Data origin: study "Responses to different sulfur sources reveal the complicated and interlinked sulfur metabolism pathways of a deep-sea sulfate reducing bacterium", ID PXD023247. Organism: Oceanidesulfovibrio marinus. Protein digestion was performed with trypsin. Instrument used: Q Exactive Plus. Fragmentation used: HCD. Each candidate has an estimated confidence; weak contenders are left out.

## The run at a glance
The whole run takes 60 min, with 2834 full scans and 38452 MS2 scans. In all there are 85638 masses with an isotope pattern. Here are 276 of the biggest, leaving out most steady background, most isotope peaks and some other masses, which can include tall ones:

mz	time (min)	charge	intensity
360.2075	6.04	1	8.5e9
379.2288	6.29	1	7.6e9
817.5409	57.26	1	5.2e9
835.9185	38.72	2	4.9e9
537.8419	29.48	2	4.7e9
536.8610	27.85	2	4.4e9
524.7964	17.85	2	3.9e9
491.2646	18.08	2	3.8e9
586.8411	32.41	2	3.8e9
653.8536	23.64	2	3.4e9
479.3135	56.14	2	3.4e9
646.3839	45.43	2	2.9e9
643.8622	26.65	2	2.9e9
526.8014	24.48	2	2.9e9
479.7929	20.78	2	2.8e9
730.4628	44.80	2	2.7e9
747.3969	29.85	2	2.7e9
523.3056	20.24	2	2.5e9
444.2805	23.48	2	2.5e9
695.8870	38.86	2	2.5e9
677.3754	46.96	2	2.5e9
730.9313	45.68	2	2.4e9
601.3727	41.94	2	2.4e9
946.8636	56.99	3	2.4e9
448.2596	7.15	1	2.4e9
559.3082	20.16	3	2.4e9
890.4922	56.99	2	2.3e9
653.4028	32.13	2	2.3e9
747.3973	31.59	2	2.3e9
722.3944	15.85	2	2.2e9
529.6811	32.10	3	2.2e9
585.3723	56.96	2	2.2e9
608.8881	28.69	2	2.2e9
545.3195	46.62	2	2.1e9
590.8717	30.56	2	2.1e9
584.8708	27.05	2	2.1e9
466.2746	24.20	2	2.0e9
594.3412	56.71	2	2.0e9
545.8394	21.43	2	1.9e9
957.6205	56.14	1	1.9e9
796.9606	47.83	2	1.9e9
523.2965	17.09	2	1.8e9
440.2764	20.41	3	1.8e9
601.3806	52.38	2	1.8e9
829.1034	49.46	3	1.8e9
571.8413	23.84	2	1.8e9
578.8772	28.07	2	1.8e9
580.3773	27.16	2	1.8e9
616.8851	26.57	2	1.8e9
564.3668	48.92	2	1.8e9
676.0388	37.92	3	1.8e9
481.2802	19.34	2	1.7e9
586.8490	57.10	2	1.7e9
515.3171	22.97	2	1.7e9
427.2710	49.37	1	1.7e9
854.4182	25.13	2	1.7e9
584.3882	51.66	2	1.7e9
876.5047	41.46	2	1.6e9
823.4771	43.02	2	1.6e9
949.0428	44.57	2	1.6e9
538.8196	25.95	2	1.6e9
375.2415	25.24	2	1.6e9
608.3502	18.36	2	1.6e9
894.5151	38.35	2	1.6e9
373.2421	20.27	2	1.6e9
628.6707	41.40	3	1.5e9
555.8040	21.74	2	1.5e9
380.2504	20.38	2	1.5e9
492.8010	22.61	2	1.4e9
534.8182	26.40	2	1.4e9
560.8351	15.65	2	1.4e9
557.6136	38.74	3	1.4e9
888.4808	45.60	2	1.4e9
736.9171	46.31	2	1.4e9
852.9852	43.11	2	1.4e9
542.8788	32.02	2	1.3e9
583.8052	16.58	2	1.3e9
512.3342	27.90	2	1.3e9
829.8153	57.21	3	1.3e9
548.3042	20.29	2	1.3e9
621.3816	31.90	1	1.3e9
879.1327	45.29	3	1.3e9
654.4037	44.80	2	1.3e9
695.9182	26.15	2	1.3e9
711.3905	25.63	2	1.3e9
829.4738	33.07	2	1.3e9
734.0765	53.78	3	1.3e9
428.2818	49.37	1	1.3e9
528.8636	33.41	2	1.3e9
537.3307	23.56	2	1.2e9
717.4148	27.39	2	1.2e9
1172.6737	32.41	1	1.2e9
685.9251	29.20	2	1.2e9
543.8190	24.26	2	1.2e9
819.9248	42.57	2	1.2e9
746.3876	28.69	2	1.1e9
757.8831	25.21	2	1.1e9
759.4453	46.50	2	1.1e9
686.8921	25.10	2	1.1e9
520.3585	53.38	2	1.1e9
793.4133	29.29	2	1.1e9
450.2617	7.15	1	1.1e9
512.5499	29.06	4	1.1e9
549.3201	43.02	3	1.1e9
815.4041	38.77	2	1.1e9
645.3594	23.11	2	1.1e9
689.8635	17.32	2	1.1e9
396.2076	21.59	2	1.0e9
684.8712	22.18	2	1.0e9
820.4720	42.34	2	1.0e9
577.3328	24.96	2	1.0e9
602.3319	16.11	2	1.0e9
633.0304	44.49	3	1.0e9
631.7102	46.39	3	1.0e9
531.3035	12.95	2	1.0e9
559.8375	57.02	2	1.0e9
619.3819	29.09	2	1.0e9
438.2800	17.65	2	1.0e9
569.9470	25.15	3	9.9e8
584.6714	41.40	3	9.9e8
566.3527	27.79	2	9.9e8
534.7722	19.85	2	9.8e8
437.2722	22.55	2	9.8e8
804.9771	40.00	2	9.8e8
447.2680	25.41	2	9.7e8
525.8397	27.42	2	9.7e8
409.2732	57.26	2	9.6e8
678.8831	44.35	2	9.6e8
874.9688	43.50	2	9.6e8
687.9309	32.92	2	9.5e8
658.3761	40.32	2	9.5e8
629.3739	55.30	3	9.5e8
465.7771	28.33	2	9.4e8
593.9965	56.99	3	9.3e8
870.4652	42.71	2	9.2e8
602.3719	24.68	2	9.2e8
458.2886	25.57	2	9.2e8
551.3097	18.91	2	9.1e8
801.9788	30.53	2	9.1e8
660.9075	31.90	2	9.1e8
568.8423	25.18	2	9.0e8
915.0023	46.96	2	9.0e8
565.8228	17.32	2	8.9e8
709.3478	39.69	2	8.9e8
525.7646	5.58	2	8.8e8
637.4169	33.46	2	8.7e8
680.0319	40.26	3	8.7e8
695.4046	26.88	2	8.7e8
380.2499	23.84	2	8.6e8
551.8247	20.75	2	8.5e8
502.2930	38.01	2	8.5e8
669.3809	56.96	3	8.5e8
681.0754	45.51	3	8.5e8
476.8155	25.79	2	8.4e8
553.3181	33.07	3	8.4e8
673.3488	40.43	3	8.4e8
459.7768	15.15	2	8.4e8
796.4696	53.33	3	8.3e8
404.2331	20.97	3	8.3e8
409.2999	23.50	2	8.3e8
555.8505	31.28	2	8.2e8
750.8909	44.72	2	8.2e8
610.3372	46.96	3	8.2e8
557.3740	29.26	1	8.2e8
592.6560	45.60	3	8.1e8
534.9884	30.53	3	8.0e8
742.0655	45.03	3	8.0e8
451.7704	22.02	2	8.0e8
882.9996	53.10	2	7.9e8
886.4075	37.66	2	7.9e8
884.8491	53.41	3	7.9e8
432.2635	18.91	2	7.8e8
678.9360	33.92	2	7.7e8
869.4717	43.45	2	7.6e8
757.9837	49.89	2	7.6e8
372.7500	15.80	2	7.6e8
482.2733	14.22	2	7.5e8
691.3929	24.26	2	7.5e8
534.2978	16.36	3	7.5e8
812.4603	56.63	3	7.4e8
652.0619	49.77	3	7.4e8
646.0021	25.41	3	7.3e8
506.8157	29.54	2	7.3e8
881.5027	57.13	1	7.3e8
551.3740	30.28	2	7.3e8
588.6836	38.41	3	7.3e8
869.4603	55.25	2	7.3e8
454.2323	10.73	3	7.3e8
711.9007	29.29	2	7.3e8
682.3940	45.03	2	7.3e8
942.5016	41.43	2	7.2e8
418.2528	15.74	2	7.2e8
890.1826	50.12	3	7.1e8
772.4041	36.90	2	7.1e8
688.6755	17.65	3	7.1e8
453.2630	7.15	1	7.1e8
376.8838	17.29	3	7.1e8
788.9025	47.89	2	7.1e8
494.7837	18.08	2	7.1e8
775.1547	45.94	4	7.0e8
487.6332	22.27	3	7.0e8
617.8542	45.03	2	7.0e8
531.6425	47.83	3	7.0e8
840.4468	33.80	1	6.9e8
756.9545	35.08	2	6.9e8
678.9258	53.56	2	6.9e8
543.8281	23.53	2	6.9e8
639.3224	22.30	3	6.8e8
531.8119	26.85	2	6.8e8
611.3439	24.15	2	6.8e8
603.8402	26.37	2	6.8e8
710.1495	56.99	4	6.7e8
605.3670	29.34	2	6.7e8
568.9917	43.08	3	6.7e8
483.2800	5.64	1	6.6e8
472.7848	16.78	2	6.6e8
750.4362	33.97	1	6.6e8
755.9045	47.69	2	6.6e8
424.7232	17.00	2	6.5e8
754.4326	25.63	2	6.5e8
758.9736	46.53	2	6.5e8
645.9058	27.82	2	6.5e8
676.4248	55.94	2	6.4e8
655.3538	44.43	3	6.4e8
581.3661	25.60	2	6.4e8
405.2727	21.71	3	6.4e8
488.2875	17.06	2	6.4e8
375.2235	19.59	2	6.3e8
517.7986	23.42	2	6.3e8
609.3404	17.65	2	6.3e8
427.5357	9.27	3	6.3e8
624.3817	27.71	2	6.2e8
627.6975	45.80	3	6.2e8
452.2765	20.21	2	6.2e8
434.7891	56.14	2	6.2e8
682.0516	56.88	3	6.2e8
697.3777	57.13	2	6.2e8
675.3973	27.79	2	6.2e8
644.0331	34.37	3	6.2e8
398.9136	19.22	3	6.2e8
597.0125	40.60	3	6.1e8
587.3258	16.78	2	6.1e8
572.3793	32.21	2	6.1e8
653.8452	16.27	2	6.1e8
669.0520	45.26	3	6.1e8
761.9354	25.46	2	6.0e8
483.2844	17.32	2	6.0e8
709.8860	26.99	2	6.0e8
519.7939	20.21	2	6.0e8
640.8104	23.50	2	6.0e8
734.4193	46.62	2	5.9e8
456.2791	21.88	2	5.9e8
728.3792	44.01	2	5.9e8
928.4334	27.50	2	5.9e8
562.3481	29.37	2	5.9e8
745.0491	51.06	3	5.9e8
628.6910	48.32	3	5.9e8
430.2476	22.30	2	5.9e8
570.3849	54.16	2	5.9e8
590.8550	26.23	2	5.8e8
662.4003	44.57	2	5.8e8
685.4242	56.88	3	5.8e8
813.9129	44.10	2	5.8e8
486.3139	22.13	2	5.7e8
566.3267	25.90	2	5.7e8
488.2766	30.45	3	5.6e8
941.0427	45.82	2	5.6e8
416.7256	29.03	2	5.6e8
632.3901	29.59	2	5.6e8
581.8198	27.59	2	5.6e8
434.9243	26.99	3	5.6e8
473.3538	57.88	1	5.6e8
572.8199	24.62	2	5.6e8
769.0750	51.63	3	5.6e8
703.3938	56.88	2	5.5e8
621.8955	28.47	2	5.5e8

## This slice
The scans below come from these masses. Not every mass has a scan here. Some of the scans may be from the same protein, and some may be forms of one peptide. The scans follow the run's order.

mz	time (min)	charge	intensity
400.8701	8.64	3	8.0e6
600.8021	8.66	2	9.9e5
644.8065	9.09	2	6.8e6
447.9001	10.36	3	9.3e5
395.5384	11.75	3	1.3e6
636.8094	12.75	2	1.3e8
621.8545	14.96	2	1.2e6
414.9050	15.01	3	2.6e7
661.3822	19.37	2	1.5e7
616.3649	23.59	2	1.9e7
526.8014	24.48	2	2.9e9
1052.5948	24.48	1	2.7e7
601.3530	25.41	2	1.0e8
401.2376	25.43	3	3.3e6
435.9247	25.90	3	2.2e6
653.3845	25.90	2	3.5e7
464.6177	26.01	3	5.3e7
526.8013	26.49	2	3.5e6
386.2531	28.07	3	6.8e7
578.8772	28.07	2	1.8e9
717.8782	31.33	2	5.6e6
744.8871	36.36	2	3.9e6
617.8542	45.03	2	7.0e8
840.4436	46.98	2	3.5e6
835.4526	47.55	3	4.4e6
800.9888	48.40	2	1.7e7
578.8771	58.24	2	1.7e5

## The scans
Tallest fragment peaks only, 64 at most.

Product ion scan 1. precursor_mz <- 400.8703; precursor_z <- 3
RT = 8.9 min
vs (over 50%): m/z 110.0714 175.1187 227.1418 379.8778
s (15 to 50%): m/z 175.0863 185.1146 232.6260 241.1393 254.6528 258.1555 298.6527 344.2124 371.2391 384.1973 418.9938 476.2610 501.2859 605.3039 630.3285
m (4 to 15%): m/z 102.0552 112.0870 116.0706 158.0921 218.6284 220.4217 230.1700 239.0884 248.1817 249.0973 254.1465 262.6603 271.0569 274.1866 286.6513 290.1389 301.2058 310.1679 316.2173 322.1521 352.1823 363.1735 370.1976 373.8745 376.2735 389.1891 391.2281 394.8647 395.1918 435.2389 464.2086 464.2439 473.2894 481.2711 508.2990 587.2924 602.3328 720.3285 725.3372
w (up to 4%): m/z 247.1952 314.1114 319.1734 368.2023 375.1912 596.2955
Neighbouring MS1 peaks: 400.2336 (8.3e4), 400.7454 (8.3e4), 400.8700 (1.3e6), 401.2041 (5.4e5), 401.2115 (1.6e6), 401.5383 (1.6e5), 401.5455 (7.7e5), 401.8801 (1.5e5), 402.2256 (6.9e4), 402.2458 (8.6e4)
Proposed sequence: (tmt)-NHDEW(ox)VR
Posterior probability: 90%
Protein: FAD-binding protein (DQK91_10490, A0A6P1ZFW2)
Fragment annotation:
m/z 110.0714: immonium H
m/z 175.1187: y1
m/z 344.2124: b1
m/z 298.6527: b3++
m/z 241.1393: b2++
m/z 605.3039: y4
m/z 476.2610: y3
m/z 232.6260: b2-NH3++
m/z 720.3285: y5
m/z 230.1700: intact tag
m/z 274.1866: y2
m/z 102.0552: immonium E
m/z 158.0921: y1-NH3
m/z 363.1735: b4++
m/z 112.0870: immonium R-NH3
m/z 395.1918: parent-NH3+++
m/z 481.2711: b2
m/z 587.2924: y4-H2O
m/z 316.2173: a1
m/z 290.1389: b3-NH3++
m/z 725.3372: b4
m/z 394.8647: parent-H2O+++
m/z 464.2086: b5++
m/z 464.2439: b2-NH3
m/z 596.2955: b3

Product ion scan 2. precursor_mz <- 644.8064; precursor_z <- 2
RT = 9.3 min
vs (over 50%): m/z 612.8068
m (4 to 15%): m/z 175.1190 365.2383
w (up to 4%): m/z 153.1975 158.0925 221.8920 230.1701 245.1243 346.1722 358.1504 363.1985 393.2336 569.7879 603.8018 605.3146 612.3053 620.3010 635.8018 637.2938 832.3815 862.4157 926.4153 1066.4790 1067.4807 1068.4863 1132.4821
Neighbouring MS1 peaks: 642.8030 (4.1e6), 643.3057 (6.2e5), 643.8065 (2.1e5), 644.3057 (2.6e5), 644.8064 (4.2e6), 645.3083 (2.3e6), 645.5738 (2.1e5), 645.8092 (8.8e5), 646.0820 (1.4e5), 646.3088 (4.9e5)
Proposed sequence: (tmt)-YM(ox)EQETSR
Posterior probability: 99%
Protein: FAD-binding protein (DQK91_10490, A0A6P1ZFW2)
Fragment annotation:
m/z 612.8068: parent-CH4SO++
m/z 365.2383: a1
m/z 175.1190: y1
m/z 230.1701: intact tag
m/z 363.1985: y3
m/z 245.1243: y2-NH3
m/z 862.4157: b5-CH4SO
m/z 635.8018: parent-H2O++
m/z 393.2336: b1
m/z 346.1722: y3-NH3
m/z 620.3010: y5
m/z 158.0925: y1-NH3
m/z 832.3815: y7-CH4SO
m/z 605.3146: b3-CH4SO
m/z 926.4153: b5

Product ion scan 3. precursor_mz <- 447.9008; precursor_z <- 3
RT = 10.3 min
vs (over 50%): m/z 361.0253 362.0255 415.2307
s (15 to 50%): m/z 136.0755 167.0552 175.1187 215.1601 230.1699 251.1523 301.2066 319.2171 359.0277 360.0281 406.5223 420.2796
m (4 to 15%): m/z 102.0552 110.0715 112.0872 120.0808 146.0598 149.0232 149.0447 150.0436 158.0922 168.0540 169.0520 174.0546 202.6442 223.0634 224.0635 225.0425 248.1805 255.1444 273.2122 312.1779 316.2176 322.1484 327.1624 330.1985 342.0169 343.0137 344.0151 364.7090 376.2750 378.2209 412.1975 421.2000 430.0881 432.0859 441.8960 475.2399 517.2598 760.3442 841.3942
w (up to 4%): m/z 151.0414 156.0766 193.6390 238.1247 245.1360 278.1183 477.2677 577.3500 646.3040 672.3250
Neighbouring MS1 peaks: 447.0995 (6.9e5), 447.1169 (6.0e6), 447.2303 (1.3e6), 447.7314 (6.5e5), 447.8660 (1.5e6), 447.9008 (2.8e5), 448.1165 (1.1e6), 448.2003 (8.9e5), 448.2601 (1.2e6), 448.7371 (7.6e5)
Proposed sequence: not identified

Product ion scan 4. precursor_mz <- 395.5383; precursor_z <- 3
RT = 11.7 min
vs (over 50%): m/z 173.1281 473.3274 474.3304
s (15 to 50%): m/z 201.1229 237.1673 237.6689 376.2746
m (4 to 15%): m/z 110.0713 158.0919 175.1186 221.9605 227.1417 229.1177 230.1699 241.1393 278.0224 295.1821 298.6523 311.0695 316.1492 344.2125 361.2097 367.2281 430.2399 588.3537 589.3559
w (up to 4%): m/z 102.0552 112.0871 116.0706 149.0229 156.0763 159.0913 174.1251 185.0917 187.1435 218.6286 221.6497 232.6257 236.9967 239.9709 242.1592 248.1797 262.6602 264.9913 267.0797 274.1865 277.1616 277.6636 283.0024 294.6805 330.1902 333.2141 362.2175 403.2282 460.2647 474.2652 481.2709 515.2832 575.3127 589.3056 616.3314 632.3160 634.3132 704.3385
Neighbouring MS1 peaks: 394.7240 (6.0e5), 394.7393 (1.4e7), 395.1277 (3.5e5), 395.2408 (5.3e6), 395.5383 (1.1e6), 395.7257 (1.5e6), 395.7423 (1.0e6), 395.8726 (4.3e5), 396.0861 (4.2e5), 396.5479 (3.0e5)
Against scan 1, this peptide measures about 16.00 Da lighter. Recurring here: scan 1's b1, b2, b2++, b3++, y1 and y2. Shifted by that mass: scan 1's y3 to 460.2647, y4 to 589.3056, y5 to 704.3385.
Proposed sequence: (tmt)-NHDEWVR
Posterior probability: 90%
Protein: FAD-binding protein (DQK91_10490, A0A6P1ZFW2)
Fragment annotation:
m/z 175.1186: y1
m/z 230.1699: intact tag
m/z 110.0713: immonium H
m/z 298.6523: b3++
m/z 344.2125: b1
m/z 158.0919: y1-NH3
m/z 241.1393: b2++
m/z 460.2647: y3
m/z 589.3056: y4
m/z 704.3385: y5
m/z 232.6257: b2-NH3++
m/z 102.0552: immonium E
m/z 274.1865: y2
m/z 112.0871: immonium R-NH3
m/z 159.0913: immonium W
m/z 481.2709: b2

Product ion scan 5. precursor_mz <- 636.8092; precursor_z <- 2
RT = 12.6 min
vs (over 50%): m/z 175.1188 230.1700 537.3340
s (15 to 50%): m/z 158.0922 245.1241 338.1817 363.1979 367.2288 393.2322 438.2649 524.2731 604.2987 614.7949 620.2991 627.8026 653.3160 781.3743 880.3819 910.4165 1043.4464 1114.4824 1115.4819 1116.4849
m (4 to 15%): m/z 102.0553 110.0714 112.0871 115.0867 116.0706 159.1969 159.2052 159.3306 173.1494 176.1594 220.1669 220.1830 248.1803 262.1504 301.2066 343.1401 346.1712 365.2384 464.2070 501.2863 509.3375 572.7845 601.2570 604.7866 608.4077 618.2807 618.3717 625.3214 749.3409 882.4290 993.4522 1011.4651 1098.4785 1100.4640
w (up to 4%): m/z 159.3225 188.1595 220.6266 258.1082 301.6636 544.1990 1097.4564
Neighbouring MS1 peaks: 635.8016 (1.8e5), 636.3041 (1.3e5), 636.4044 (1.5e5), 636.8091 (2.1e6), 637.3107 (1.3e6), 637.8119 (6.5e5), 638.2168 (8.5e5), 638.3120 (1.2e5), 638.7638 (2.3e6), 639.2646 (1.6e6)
Relative to scan 2, this peptide measures about 15.99 Da lighter. Recurring here: scan 2's b1, y1, y3 and y5. Moved by the same mass: scan 2's b5 to 910.4165.
Proposed sequence: (tmt)-YMEQETSR
Posterior probability: 99%
Protein: FAD-binding protein (DQK91_10490, A0A6P1ZFW2)
Fragment annotation:
m/z 230.1700: intact tag
m/z 175.1188: y1
m/z 910.4165: b5
m/z 363.1979: y3
m/z 653.3160: b3
m/z 627.8026: parent-H2O++
m/z 393.2322: b1
m/z 880.3819: y7
m/z 158.0922: y1-NH3
m/z 245.1241: y2-NH3
m/z 620.2991: y5
m/z 781.3743: b4
m/z 524.2731: b2
m/z 1011.4651: b6
m/z 365.2384: a1
m/z 262.1504: y2
m/z 346.1712: y3-NH3
m/z 112.0871: immonium R-NH3
m/z 749.3409: y6
m/z 102.0553: immonium E
m/z 625.3214: a3
m/z 993.4522: b6-H2O
m/z 258.1082: int. EQ

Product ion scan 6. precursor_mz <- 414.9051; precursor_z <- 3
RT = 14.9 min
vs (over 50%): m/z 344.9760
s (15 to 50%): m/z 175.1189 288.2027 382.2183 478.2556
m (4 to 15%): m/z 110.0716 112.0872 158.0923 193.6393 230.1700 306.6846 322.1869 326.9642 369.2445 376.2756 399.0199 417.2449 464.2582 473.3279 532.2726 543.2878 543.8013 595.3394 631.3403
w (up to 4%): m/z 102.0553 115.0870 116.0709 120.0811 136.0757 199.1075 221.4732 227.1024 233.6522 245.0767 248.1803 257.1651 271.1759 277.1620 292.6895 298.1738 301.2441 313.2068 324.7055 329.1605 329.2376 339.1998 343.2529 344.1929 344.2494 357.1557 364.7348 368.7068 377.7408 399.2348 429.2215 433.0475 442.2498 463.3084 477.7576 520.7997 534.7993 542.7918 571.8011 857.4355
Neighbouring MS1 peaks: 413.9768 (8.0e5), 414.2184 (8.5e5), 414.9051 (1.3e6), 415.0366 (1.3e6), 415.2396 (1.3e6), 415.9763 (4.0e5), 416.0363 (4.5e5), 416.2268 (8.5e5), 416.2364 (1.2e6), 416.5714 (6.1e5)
Proposed sequence: (tmt)-RPEVDELR
Posterior probability: 99%
Protein: Amidohydrolase-related domain-containing protein (E8L03_11530, A0ABX6NIK9)
Fragment annotation:
m/z 288.2027: y2
m/z 478.2556: b6++
m/z 175.1189: y1
m/z 532.2726: y4
m/z 417.2449: y3
m/z 230.1700: intact tag
m/z 595.3394: b3-NH3
m/z 158.0923: y1-NH3
m/z 306.6846: b3++
m/z 112.0872: immonium R-NH3
m/z 631.3403: y5
m/z 193.6393: b1++
m/z 534.7993: b7++
m/z 857.4355: y7
m/z 271.1759: y2-NH3
m/z 102.0553: immonium E
m/z 233.6522: b2-NH3++
m/z 399.2348: y3-H2O
m/z 429.2215: y7++
m/z 298.1738: b3-NH3++

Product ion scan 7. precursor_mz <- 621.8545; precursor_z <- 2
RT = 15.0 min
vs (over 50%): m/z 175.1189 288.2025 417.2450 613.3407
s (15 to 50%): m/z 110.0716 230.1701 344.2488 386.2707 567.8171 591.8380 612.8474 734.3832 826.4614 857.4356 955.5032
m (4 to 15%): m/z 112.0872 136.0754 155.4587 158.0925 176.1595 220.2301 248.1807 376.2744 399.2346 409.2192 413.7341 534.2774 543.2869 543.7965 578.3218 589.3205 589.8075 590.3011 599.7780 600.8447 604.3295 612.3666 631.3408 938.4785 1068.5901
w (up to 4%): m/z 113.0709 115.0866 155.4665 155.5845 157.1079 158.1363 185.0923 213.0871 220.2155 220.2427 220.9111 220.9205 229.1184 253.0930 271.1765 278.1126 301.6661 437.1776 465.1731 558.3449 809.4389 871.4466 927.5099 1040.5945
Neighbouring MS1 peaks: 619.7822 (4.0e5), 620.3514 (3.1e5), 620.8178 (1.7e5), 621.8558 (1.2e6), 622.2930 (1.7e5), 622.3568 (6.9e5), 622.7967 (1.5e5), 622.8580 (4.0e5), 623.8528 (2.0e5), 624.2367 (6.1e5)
The same neutral mass as scan 6, at another charge and at about the same time. Recurring here: that scan's y1, y2, y3, y5 and y7.
Proposed sequence: (tmt)-RPEVDELR
Posterior probability: 90%
Protein: Amidohydrolase-related domain-containing protein (E8L03_11530, A0ABX6NIK9)
Fragment annotation:
m/z 288.2025: y2
m/z 613.3407: parent-NH3++
m/z 175.1189: y1
m/z 417.2450: y3
m/z 826.4614: b5
m/z 955.5032: b6
m/z 386.2707: b1
m/z 857.4356: y7
m/z 230.1701: intact tag
m/z 612.8474: parent-H2O++
m/z 413.7341: b5++
m/z 1068.5901: b7
m/z 158.0925: y1-NH3
m/z 612.3666: b3
m/z 631.3408: y5
m/z 112.0872: immonium R-NH3
m/z 399.2346: y3-H2O
m/z 938.4785: b6-NH3
m/z 271.1765: y2-NH3
m/z 927.5099: a6
m/z 157.1079: y1-H2O
m/z 1040.5945: a7
m/z 229.1184: int. EV
m/z 809.4389: b5-NH3

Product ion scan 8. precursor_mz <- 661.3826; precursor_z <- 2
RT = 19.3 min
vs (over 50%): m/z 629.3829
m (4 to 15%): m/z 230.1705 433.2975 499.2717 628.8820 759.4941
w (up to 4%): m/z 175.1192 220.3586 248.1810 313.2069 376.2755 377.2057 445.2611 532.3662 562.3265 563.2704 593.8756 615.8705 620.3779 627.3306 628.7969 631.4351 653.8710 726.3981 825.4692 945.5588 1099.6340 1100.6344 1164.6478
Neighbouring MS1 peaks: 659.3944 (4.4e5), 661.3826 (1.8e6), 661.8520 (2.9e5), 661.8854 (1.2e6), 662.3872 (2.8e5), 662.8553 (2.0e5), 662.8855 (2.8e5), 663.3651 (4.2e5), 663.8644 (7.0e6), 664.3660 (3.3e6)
Proposed sequence: (tmt)-M(ox)ADGAVVGK(tmt)
Posterior probability: 90%
Protein: Mucoidy inhibitor MuiA family protein (E8L03_19320, A0ABX6NLD2)
Fragment annotation:
m/z 629.3829: parent-CH4SO++
m/z 230.1705: intact tag
m/z 759.4941: y6
m/z 499.2717: b3-CH4SO
m/z 433.2975: y2
m/z 532.3662: y3
m/z 563.2704: b3
m/z 376.2755: y1
m/z 945.5588: y8
m/z 377.2057: b1
m/z 631.4351: y4
m/z 726.3981: b6-CH4SO
m/z 627.3306: b5-CH4SO
m/z 825.4692: b7-CH4SO

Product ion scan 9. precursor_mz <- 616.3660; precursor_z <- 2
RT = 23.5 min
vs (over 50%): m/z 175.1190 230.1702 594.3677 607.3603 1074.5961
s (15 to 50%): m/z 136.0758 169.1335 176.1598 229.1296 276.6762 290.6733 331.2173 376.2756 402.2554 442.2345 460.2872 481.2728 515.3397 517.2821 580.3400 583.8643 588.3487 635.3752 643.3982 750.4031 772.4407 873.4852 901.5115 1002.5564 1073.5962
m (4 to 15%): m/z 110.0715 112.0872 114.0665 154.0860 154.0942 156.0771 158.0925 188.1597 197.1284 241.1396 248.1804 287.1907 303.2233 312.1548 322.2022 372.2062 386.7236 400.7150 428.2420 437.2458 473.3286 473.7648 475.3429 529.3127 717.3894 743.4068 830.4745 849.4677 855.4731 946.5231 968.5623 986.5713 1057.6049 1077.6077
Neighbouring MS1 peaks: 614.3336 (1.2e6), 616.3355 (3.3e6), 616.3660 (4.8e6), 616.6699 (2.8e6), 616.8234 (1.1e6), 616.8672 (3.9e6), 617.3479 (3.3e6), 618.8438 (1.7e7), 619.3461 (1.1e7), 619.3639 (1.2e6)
Proposed sequence: (tmt)-TALQETIAR
Posterior probability: 99%
Protein: Amidohydrolase-related domain-containing protein (E8L03_11530, A0ABX6NIK9)
Fragment annotation:
m/z 175.1190: y1
m/z 230.1702: intact tag
m/z 607.3603: parent-H2O++
m/z 460.2872: y4
m/z 772.4407: b5
m/z 873.4852: b6
m/z 331.2173: b1
m/z 515.3397: b3
m/z 229.1296: y2-NH3
m/z 901.5115: y8
m/z 643.3982: b4
m/z 402.2554: b2
m/z 158.0925: y1-NH3
m/z 1057.6049: b8
m/z 986.5713: b7
m/z 717.3894: y6
m/z 830.4745: y7
m/z 303.2233: a1
m/z 855.4731: b6-H2O
m/z 968.5623: b7-H2O
m/z 112.0872: immonium R-NH3
Probable second peptide in the scan: (tmt)-GHGVYGTPVDC(cam)VK(tmt) [z=3] - y1 376.2756, y2 475.3429, b3 481.2728, b4 580.3400, y3 635.3752, b5 743.4068, y4 750.4031, y5 849.4677, y6 946.5231

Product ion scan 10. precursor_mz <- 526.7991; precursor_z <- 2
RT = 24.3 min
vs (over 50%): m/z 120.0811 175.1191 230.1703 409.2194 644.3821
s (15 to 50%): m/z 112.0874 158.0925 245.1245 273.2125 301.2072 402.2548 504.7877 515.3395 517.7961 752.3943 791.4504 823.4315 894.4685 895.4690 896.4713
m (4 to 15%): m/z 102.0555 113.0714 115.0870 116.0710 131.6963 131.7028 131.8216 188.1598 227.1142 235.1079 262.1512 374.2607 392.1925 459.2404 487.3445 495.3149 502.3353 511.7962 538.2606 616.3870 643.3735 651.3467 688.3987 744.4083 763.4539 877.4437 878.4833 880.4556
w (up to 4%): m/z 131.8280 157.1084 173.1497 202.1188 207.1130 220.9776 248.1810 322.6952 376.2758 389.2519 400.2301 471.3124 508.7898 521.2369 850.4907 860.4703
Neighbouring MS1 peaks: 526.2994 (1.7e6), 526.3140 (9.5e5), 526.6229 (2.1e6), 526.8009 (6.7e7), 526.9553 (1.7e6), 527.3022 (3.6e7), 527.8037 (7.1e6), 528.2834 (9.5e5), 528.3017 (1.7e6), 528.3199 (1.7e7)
Proposed sequence: (tmt)-ATIEFSR
Posterior probability: 99%
Protein: FAD-binding protein (DQK91_10490, A0A6P1ZFW2)
Fragment annotation:
m/z 644.3821: b4
m/z 175.1191: y1
m/z 409.2194: y3
m/z 230.1703: intact tag
m/z 120.0811: immonium F
m/z 517.7961: parent-H2O++
m/z 245.1245: y2-NH3
m/z 158.0925: y1-NH3
m/z 791.4504: b5
m/z 515.3395: b3
m/z 301.2072: b1
m/z 402.2548: b2
m/z 752.3943: y6
m/z 112.0874: immonium R-NH3
m/z 273.2125: a1
m/z 878.4833: b6
m/z 392.1925: y3-NH3
m/z 616.3870: a4
m/z 651.3467: y5
m/z 102.0555: immonium E
m/z 763.4539: a5
m/z 487.3445: a3
m/z 262.1512: y2
m/z 235.1079: int. FS
m/z 538.2606: y4
m/z 374.2607: a2
m/z 850.4907: a6
m/z 207.1130: int. FS-CO
m/z 157.1084: y1-H2O
m/z 860.4703: b6-H2O
m/z 521.2369: y4-NH3

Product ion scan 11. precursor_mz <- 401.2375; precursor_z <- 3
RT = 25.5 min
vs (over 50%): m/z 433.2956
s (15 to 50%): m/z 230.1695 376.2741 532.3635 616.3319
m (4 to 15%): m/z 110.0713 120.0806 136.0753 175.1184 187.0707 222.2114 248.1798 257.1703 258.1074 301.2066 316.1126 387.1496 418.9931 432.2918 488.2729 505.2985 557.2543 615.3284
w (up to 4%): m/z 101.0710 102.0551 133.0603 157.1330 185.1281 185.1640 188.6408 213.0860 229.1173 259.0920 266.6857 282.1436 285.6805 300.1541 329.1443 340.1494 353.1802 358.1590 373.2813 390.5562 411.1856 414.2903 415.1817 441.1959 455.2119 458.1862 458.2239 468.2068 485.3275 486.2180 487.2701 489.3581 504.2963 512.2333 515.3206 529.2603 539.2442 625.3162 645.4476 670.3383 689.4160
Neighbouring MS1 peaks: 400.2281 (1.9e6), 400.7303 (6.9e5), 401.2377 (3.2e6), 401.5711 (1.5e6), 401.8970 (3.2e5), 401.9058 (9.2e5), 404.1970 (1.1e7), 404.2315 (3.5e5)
Proposed sequence: (ac)-SADAAIAAIK(tmt)
Posterior probability: 90%
Protein: Molybdopterin synthase catalytic subunit (DQK91_15015, A0A6P1ZF45)
Fragment annotation:
m/z 376.2741: y1
m/z 230.1695: intact tag
m/z 316.1126: b3
m/z 387.1496: b4
m/z 458.1862: b5
m/z 102.0551: a1
m/z 489.3581: y2
m/z 188.6408: y1++

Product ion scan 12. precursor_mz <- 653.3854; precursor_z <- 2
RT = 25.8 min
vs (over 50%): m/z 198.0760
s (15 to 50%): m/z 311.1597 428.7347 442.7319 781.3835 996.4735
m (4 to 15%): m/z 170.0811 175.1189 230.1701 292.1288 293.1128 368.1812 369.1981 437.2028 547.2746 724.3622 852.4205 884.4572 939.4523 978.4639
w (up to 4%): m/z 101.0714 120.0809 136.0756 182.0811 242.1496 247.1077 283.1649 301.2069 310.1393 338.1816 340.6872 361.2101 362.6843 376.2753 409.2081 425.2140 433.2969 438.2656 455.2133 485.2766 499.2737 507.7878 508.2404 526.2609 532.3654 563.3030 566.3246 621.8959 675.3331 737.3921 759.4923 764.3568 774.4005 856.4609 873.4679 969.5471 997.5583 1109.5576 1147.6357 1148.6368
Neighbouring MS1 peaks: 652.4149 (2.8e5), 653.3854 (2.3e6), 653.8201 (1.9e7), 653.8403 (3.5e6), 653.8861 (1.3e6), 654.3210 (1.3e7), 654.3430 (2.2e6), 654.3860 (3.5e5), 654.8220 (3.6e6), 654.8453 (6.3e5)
Relative to scan 8, this peptide measures about 15.99 Da lighter. Recurring here: that scan's y1, y2, y3 and y6. Moved by the same mass: that scan's b1 to 361.2101, b3 to 547.2746.
Proposed sequence: (tmt)-MADGAVVGK(tmt)
Posterior probability: 85%
Protein: Mucoidy inhibitor MuiA family protein (E8L03_19320, A0ABX6NLD2)
Fragment annotation:
m/z 230.1701: intact tag
m/z 547.2746: b3
m/z 759.4923: y6
m/z 433.2969: y2
m/z 361.2101: b1
m/z 532.3654: y3
m/z 774.4005: b6
m/z 376.2753: y1
m/z 675.3331: b5
m/z 873.4679: b7

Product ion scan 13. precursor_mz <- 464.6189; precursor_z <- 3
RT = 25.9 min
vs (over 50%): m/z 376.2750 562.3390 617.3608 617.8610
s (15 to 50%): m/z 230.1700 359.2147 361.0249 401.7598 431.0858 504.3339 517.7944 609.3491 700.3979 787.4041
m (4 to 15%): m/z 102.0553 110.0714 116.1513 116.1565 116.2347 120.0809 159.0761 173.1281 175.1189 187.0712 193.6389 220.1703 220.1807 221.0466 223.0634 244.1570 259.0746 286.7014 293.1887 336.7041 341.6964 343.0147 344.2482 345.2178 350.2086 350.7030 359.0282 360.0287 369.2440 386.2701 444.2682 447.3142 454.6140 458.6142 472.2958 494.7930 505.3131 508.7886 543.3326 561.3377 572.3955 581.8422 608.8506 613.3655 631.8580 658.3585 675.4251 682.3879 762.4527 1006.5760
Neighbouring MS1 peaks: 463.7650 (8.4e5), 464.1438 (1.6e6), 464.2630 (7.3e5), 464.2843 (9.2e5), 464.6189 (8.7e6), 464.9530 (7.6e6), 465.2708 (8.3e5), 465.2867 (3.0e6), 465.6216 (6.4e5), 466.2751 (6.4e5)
Proposed sequence: (tmt)-RPFSLGEK(tmt)
Posterior probability: 99%
Protein: Mucoidy inhibitor MuiA family protein (E8L03_19320, A0ABX6NLD2)
Fragment annotation:
m/z 562.3390: y3
m/z 376.2750: y1
m/z 230.1700: intact tag
m/z 700.3979: b4-NH3
m/z 359.2147: b4++
m/z 675.4251: y4
m/z 505.3131: y2
m/z 508.7886: b7++
m/z 613.3655: b3-NH3
m/z 458.6142: parent-H2O+++
m/z 386.2701: b1
m/z 762.4527: y5
m/z 102.0553: immonium E
m/z 350.2086: b4-H2O++
m/z 193.6389: b1++
m/z 350.7030: b4-NH3++
m/z 120.0809: immonium F
m/z 1006.5760: y7
m/z 244.1570: y2-H2O++
m/z 444.2682: b6++

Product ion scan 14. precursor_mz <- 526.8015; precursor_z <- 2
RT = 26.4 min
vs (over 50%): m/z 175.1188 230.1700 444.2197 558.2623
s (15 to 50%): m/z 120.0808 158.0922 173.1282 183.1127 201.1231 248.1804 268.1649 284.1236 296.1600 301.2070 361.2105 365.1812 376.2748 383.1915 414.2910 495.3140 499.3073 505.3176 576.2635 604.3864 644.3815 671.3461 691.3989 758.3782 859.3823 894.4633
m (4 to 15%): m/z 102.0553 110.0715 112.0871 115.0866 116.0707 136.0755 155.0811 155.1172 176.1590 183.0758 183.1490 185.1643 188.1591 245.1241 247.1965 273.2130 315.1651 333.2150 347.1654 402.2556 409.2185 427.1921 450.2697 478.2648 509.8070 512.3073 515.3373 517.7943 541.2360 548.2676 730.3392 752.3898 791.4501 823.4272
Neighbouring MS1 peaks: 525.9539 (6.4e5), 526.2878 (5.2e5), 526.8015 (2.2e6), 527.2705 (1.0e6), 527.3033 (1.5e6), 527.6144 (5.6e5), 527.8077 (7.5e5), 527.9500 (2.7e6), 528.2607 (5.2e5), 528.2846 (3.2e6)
The same precursor as scan 10, but 2 min later. Recurring here: that scan's b1, b2, b3, b4, b5, y1, y3 and y6.
Proposed sequence: (tmt)-ATIEFSR
Posterior probability: 99%
Protein: FAD-binding protein (DQK91_10490, A0A6P1ZFW2)
Fragment annotation:
m/z 230.1700: intact tag
m/z 175.1188: y1
m/z 644.3815: b4
m/z 301.2070: b1
m/z 120.0808: immonium F
m/z 158.0922: y1-NH3
m/z 517.7943: parent-H2O++
m/z 409.2185: y3
m/z 245.1241: y2-NH3
m/z 102.0553: immonium E
m/z 402.2556: b2
m/z 112.0871: immonium R-NH3
m/z 273.2130: a1
m/z 791.4501: b5
m/z 515.3373: b3
m/z 752.3898: y6

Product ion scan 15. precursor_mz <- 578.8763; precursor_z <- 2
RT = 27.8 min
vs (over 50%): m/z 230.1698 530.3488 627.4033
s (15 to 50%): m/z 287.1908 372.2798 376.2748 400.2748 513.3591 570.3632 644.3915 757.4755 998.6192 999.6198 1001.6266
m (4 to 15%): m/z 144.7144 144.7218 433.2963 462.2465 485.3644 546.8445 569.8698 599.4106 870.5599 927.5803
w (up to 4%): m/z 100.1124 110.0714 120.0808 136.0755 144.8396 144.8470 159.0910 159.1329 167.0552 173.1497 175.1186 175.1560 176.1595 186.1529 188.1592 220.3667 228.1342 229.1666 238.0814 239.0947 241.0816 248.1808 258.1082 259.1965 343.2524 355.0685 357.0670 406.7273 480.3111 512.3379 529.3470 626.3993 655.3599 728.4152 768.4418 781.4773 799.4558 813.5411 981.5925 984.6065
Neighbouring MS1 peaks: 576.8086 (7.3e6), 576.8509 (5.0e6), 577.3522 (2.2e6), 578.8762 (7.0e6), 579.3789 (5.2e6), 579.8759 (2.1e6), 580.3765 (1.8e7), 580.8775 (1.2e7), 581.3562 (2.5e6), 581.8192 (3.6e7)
Proposed sequence: (tmt)-GILNPGK(tmt)
Posterior probability: 75%
Other possibilities: (tmt)-GLLNPGK(tmt) [25%]
I/L variants: identical fragment masses.
Protein: FAD-binding protein (DQK91_10490, A0A6P1ZFW2)
Fragment annotation under the best match:
m/z 530.3488: y3
m/z 627.4033: b4
m/z 230.1698: intact tag
m/z 400.2748: b2
m/z 513.3591: b3
m/z 644.3915: y4
m/z 372.2798: a2
m/z 570.3632: parent-NH3++
m/z 287.1908: b1
m/z 757.4755: y5
m/z 376.2748: y1
m/z 433.2963: y2
m/z 569.8698: parent-H2O++
m/z 485.3644: a3
m/z 599.4106: a4
m/z 870.5599: y6
m/z 259.1965: a1
m/z 781.4773: b6
m/z 512.3379: y3-H2O
m/z 228.1342: int. LN

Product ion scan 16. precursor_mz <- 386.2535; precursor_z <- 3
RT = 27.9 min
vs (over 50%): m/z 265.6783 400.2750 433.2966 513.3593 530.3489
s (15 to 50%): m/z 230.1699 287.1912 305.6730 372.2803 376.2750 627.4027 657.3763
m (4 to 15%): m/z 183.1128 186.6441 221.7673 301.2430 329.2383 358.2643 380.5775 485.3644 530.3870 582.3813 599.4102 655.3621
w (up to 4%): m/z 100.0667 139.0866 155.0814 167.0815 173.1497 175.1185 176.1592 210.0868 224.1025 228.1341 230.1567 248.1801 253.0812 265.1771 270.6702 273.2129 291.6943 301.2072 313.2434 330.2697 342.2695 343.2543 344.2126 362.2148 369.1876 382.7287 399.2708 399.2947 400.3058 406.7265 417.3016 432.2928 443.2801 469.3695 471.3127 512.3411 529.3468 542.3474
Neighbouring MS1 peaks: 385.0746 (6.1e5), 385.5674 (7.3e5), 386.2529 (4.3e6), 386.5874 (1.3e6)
Proposed sequence: (tmt)-GILNPGK(tmt)
Posterior probability: 75%
Other possibilities: (tmt)-GLLNPGK(tmt) [20%]
I/L variants: identical fragment masses.
Protein: FAD-binding protein (DQK91_10490, A0A6P1ZFW2)
Fragment annotation under the best match:
m/z 400.2750: b2
m/z 433.2966: y2
m/z 265.6783: y3++
m/z 530.3489: y3
m/z 513.3593: b3
m/z 627.4027: b4
m/z 230.1699: intact tag
m/z 372.2803: a2
m/z 376.2750: y1
m/z 287.1912: b1
m/z 358.2643: y1-H2O
m/z 485.3644: a3
m/z 599.4102: a4
m/z 380.5775: parent-NH3+++
m/z 155.0814: int. PG
m/z 228.1341: int. LN
m/z 512.3411: y3-H2O

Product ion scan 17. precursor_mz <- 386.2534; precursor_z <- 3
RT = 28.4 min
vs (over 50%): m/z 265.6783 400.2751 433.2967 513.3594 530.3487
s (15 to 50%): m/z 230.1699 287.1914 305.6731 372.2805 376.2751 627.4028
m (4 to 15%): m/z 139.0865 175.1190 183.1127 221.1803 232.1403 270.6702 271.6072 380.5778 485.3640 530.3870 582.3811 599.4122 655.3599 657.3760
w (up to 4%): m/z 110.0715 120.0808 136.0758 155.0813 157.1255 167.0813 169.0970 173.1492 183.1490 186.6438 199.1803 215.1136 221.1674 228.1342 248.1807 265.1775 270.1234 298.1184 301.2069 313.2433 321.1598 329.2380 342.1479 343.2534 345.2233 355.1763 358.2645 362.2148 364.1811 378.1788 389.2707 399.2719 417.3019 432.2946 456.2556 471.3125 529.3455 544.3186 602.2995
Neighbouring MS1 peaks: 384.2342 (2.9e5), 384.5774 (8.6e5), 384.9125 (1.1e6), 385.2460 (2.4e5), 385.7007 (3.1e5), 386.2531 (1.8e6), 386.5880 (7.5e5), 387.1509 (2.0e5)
Proposed sequence: (tmt)-GILNPGK(tmt)
Posterior probability: 75%
Other possibilities: (tmt)-GLLNPGK(tmt) [20%]
I/L variants: identical fragment masses.
Protein: FAD-binding protein (DQK91_10490, A0A6P1ZFW2)
Fragment annotation under the best match:
m/z 400.2751: b2
m/z 265.6783: y3++
m/z 433.2967: y2
m/z 513.3594: b3
m/z 530.3487: y3
m/z 627.4028: b4
m/z 376.2751: y1
m/z 372.2805: a2
m/z 230.1699: intact tag
m/z 287.1914: b1
m/z 485.3640: a3
m/z 380.5778: parent-NH3+++
m/z 155.0813: int. PG
m/z 358.2645: y1-H2O
m/z 228.1342: int. LN

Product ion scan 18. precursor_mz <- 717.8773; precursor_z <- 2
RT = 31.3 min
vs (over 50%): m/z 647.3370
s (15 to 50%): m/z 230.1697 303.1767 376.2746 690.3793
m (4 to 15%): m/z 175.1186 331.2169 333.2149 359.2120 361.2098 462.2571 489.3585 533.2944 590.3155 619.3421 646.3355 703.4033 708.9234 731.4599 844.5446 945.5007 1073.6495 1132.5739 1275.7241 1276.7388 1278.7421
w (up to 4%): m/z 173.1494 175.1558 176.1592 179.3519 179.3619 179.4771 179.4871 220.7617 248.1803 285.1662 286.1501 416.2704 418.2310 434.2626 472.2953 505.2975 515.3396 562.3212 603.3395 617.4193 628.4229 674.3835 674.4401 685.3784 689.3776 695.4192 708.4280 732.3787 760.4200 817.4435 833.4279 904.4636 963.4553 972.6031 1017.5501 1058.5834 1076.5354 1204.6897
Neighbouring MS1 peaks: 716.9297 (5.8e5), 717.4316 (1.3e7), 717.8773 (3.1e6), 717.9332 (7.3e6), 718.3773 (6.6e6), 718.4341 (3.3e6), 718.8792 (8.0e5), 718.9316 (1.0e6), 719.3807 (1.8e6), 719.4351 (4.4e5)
Proposed sequence: (tmt)-EIMETALDQR
Posterior probability: 99%
Protein: PilZ domain-containing protein (DQK91_20815, A0A6P1ZA20)
Fragment annotation:
m/z 303.1767: y2
m/z 230.1697: intact tag
m/z 1132.5739: b8
m/z 331.2169: a1
m/z 175.1186: y1
m/z 359.2120: b1
m/z 472.2953: b2
m/z 904.4636: b6
m/z 732.3787: b4
m/z 603.3395: b3
m/z 286.1501: y2-NH3
m/z 833.4279: b5
m/z 963.4553: y8
m/z 1076.5354: y9
m/z 285.1662: y2-H2O
m/z 1017.5501: b7
Probable second peptide in the scan: (tmt)-MTQLGGQIK(tmt) [z=2] - y1 376.2746, b2 462.2571, y2 489.3585, b3 590.3155, y3 617.4193, y4 674.4401, b4 703.4033, y5 731.4599, b5 760.4200, b6 817.4435, y6 844.5446, b7 945.5007, y7 972.6031, b8 1058.5834, y8 1073.6495

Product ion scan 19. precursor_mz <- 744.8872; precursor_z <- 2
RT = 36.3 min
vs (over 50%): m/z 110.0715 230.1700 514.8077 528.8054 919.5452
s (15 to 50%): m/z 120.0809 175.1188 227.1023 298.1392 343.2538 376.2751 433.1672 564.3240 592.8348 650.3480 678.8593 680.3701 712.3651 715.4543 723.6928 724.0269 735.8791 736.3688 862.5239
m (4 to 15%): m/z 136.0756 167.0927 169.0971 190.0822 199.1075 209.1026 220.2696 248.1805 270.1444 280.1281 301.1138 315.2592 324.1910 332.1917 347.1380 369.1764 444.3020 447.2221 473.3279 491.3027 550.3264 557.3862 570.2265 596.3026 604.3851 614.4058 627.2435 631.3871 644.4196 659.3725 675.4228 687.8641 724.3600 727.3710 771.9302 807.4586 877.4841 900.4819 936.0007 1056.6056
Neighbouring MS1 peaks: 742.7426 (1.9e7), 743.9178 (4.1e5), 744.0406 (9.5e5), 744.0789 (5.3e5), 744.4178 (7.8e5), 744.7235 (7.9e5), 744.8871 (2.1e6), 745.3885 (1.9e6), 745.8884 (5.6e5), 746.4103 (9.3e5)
Proposed sequence: (tmt)-LTIGTFGHAGDGN
Posterior probability: 99%
Protein: FAD-binding protein (DQK91_10490, A0A6P1ZFW2)
Fragment annotation:
m/z 110.0715: immonium H
m/z 528.8054: b8++
m/z 919.5452: b7
m/z 230.1700: intact tag
m/z 650.3480: b11++
m/z 564.3240: b9++
m/z 736.3688: parent-NH3++
m/z 678.8593: b12++
m/z 343.2538: b1
m/z 735.8791: parent-H2O++
m/z 715.4543: b5
m/z 592.8348: b10++
m/z 862.5239: b6
m/z 120.0809: immonium F
m/z 433.1672: y5
m/z 570.2265: y6
m/z 1056.6056: b8
m/z 557.3862: b3
m/z 444.3020: b2
m/z 614.4058: b4
m/z 315.2592: a1
m/z 627.2435: y7
m/z 209.1026: int. HA
m/z 190.0822: y2
m/z 301.1138: int. AGDG

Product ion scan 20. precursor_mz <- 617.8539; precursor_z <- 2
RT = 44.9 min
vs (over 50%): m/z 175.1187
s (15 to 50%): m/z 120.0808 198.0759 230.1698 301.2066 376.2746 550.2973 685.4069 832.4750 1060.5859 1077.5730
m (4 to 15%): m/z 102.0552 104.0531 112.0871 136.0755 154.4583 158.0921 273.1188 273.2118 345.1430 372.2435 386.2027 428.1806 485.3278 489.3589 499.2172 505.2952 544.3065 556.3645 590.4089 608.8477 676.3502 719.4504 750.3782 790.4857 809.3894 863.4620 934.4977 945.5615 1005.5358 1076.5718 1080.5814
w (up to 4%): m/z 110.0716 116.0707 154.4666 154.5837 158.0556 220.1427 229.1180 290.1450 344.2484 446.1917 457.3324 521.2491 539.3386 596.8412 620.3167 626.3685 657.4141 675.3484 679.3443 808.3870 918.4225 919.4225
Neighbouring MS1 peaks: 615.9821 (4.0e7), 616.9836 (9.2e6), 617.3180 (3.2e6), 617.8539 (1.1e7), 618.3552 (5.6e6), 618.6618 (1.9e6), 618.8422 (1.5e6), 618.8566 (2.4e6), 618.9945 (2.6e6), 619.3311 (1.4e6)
Proposed sequence: (tmt)-AALAEFLDR
Posterior probability: 99%
Protein: Molybdopterin synthase catalytic subunit (DQK91_15015, A0A6P1ZF45)
Fragment annotation:
m/z 175.1187: y1
m/z 685.4069: b5
m/z 230.1698: intact tag
m/z 120.0808: immonium F
m/z 1060.5859: b8
m/z 301.2066: b1
m/z 832.4750: b6
m/z 550.2973: y4
m/z 372.2435: b2
m/z 485.3278: b3
m/z 556.3645: b4
m/z 273.1188: y2-NH3
m/z 934.4977: y8
m/z 273.2118: a1
m/z 158.0921: y1-NH3
m/z 112.0871: immonium R-NH3
m/z 945.5615: b7
m/z 750.3782: y6
m/z 102.0552: immonium E
m/z 608.8477: parent-H2O++
m/z 863.4620: y7
m/z 386.2027: y3-NH3
m/z 344.2484: a2
m/z 657.4141: a5
m/z 290.1450: y2
m/z 679.3443: y5
m/z 229.1180: int. LD
m/z 457.3324: a3

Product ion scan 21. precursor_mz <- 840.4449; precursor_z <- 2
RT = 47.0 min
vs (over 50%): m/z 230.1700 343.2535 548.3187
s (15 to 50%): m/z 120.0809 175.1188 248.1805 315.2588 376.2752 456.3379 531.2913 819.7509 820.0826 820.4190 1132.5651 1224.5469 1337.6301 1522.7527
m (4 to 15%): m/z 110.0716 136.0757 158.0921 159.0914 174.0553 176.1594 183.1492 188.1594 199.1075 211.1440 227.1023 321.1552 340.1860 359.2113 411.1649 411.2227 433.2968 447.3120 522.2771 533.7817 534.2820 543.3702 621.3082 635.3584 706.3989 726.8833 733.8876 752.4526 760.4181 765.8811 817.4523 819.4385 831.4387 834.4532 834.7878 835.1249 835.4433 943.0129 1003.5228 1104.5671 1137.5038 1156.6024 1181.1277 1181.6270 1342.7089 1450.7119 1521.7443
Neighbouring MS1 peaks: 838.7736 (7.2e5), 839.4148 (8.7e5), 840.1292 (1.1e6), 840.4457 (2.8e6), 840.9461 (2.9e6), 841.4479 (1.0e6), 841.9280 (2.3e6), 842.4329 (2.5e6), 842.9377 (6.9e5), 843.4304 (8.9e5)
Proposed sequence: (tmt)-ILSGC(cam)GWEPLYR
Posterior probability: 99%
Protein: Mucoidy inhibitor MuiA family protein (E8L03_19320, A0ABX6NLD2)
Fragment annotation:
m/z 230.1700: intact tag
m/z 343.2535: b1
m/z 548.3187: y4
m/z 175.1188: y1
m/z 1132.5651: b8
m/z 315.2588: a1
m/z 456.3379: b2
m/z 1337.6301: y11
m/z 1224.5469: y10
m/z 531.2913: y4-NH3
m/z 136.0757: immonium Y
m/z 227.1023: int. EP
m/z 159.0914: immonium W
m/z 321.1552: y2-NH3
m/z 1003.5228: b7
m/z 543.3702: b3
m/z 211.1440: int. PL
m/z 831.4387: parent-H2O++
m/z 1137.5038: y9
m/z 183.1492: int. PL-CO
m/z 340.1860: int. EPL
m/z 199.1075: int. EP-CO
m/z 158.0921: y1-NH3
m/z 1342.7089: b10
m/z 760.4181: b5
m/z 1104.5671: a8

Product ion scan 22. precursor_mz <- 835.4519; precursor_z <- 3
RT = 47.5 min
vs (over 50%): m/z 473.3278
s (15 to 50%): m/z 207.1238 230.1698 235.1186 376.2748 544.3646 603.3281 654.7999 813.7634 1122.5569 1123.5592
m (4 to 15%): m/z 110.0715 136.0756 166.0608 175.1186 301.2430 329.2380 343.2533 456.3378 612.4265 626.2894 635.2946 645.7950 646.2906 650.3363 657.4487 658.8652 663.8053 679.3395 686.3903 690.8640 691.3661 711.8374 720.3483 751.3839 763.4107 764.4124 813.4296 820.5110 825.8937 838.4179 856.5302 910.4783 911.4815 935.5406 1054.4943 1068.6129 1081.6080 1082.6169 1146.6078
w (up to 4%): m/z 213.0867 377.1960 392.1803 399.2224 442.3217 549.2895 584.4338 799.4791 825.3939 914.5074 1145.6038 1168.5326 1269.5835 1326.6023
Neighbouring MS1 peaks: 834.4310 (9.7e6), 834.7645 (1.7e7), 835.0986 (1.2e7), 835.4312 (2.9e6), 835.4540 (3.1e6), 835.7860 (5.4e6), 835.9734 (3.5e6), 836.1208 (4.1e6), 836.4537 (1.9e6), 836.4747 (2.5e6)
Proposed sequence: not identified
Some peaks fit a peptide that may have been co-isolated: (tmt)-VLGIM(ox)QEEPHPDFPGVSTFR [z=3] - y1 175.1186, b2 442.3217, b4 612.4265, y7 763.4107, y8 910.4783, y10 1122.5569, b8 1145.6038

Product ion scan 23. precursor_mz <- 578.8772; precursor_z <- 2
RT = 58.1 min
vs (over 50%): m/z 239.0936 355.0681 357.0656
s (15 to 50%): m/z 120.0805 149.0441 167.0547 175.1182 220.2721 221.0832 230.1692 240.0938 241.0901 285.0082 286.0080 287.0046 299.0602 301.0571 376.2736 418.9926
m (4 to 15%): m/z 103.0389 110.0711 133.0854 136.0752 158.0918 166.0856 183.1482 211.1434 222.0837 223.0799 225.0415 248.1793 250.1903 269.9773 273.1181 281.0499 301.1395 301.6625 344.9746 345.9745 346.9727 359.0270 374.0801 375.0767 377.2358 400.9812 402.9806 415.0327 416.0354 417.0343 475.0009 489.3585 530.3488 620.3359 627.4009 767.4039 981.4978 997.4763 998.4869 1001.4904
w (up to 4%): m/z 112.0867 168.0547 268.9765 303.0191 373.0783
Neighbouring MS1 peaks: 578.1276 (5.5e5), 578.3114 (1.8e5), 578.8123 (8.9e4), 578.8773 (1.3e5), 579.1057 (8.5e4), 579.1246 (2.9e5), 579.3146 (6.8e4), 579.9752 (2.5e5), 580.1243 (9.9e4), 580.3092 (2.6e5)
Proposed sequence: (tmt)-GILNPGK(tmt)
Posterior probability: 55%
Other possibilities: (tmt)-GLLNPGK(tmt) [15%]
I/L variants: identical fragment masses.
Protein: FAD-binding protein (DQK91_10490, A0A6P1ZFW2), if the peptide is right
Fragment annotation under the best match:
m/z 230.1692: intact tag
m/z 376.2736: y1
m/z 530.3488: y3
m/z 627.4009: b4

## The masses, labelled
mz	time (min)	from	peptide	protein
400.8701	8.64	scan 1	(tmt)-NHDEW(ox)VR	FAD-binding protein (A0A6P1ZFW2)
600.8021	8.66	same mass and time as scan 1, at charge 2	(tmt)-NHDEW(ox)VR	FAD-binding protein (A0A6P1ZFW2)
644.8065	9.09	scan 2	(tmt)-YM(ox)EQETSR	FAD-binding protein (A0A6P1ZFW2)
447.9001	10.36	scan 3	unknown	-
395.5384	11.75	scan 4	(tmt)-NHDEWVR	FAD-binding protein (A0A6P1ZFW2)
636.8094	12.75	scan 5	(tmt)-YMEQETSR	FAD-binding protein (A0A6P1ZFW2)
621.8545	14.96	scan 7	(tmt)-RPEVDELR	Amidohydrolase-related domain-containing protein (A0ABX6NIK9)
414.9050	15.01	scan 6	(tmt)-RPEVDELR	Amidohydrolase-related domain-containing protein (A0ABX6NIK9)
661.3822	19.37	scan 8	(tmt)-M(ox)ADGAVVGK(tmt)	Mucoidy inhibitor MuiA family protein (A0ABX6NLD2)
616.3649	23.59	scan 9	(tmt)-TALQETIAR	Amidohydrolase-related domain-containing protein (A0ABX6NIK9)
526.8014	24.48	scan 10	(tmt)-ATIEFSR	FAD-binding protein (A0A6P1ZFW2)
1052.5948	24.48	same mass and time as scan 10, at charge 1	(tmt)-ATIEFSR	FAD-binding protein (A0A6P1ZFW2)
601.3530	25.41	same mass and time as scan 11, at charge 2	(ac)-SADAAIAAIK(tmt)	Molybdopterin synthase catalytic subunit (A0A6P1ZF45)
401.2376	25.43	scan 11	(ac)-SADAAIAAIK(tmt)	Molybdopterin synthase catalytic subunit (A0A6P1ZF45)
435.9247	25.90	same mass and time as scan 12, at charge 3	(tmt)-MADGAVVGK(tmt)	Mucoidy inhibitor MuiA family protein (A0ABX6NLD2)
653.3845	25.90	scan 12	(tmt)-MADGAVVGK(tmt)	Mucoidy inhibitor MuiA family protein (A0ABX6NLD2)
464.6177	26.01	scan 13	(tmt)-RPFSLGEK(tmt)	Mucoidy inhibitor MuiA family protein (A0ABX6NLD2)
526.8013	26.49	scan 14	(tmt)-ATIEFSR	FAD-binding protein (A0A6P1ZFW2)
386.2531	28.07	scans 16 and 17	(tmt)-GILNPGK(tmt) (I or L uncertain)	FAD-binding protein (A0A6P1ZFW2)
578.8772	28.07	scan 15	(tmt)-GILNPGK(tmt) (I or L uncertain)	FAD-binding protein (A0A6P1ZFW2)
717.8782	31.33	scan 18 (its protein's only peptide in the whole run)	(tmt)-EIMETALDQR	PilZ domain-containing protein (A0A6P1ZA20) (rests on one peptide)
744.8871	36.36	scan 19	(tmt)-LTIGTFGHAGDGN	FAD-binding protein (A0A6P1ZFW2)
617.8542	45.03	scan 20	(tmt)-AALAEFLDR	Molybdopterin synthase catalytic subunit (A0A6P1ZF45)
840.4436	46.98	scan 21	(tmt)-ILSGC(cam)GWEPLYR	Mucoidy inhibitor MuiA family protein (A0ABX6NLD2)
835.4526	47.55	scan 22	unknown	-
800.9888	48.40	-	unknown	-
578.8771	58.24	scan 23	(tmt)-GILNPGK(tmt) (uncertain)	FAD-binding protein (A0A6P1ZFW2), if the peptide is right

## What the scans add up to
- Scans 1, 2, 4, 5, 10, 14, 15, 16, 17 and 19: 5 peptides of FAD-binding protein (DQK91_10490, A0A6P1ZFW2). These scans cover residues 365-377, 388-394, 426-440 and 450-456 of its 463 residues. Scan 23 may belong here too.
- Scans 6, 7 and 9: 2 peptides of Amidohydrolase-related domain-containing protein (E8L03_11530, A0ABX6NIK9). These scans cover residues 111-127 of its 508 residues.
- Scans 8, 12, 13 and 21: 3 peptides of Mucoidy inhibitor MuiA family protein (E8L03_19320, A0ABX6NLD2). These scans cover residues 211-222 and 382-398 of its 517 residues.
- Scans 11 and 20: 2 peptides of Molybdopterin synthase catalytic subunit (DQK91_15015, A0A6P1ZF45). These scans cover residues 2-11 and 99-107 of its 121 residues.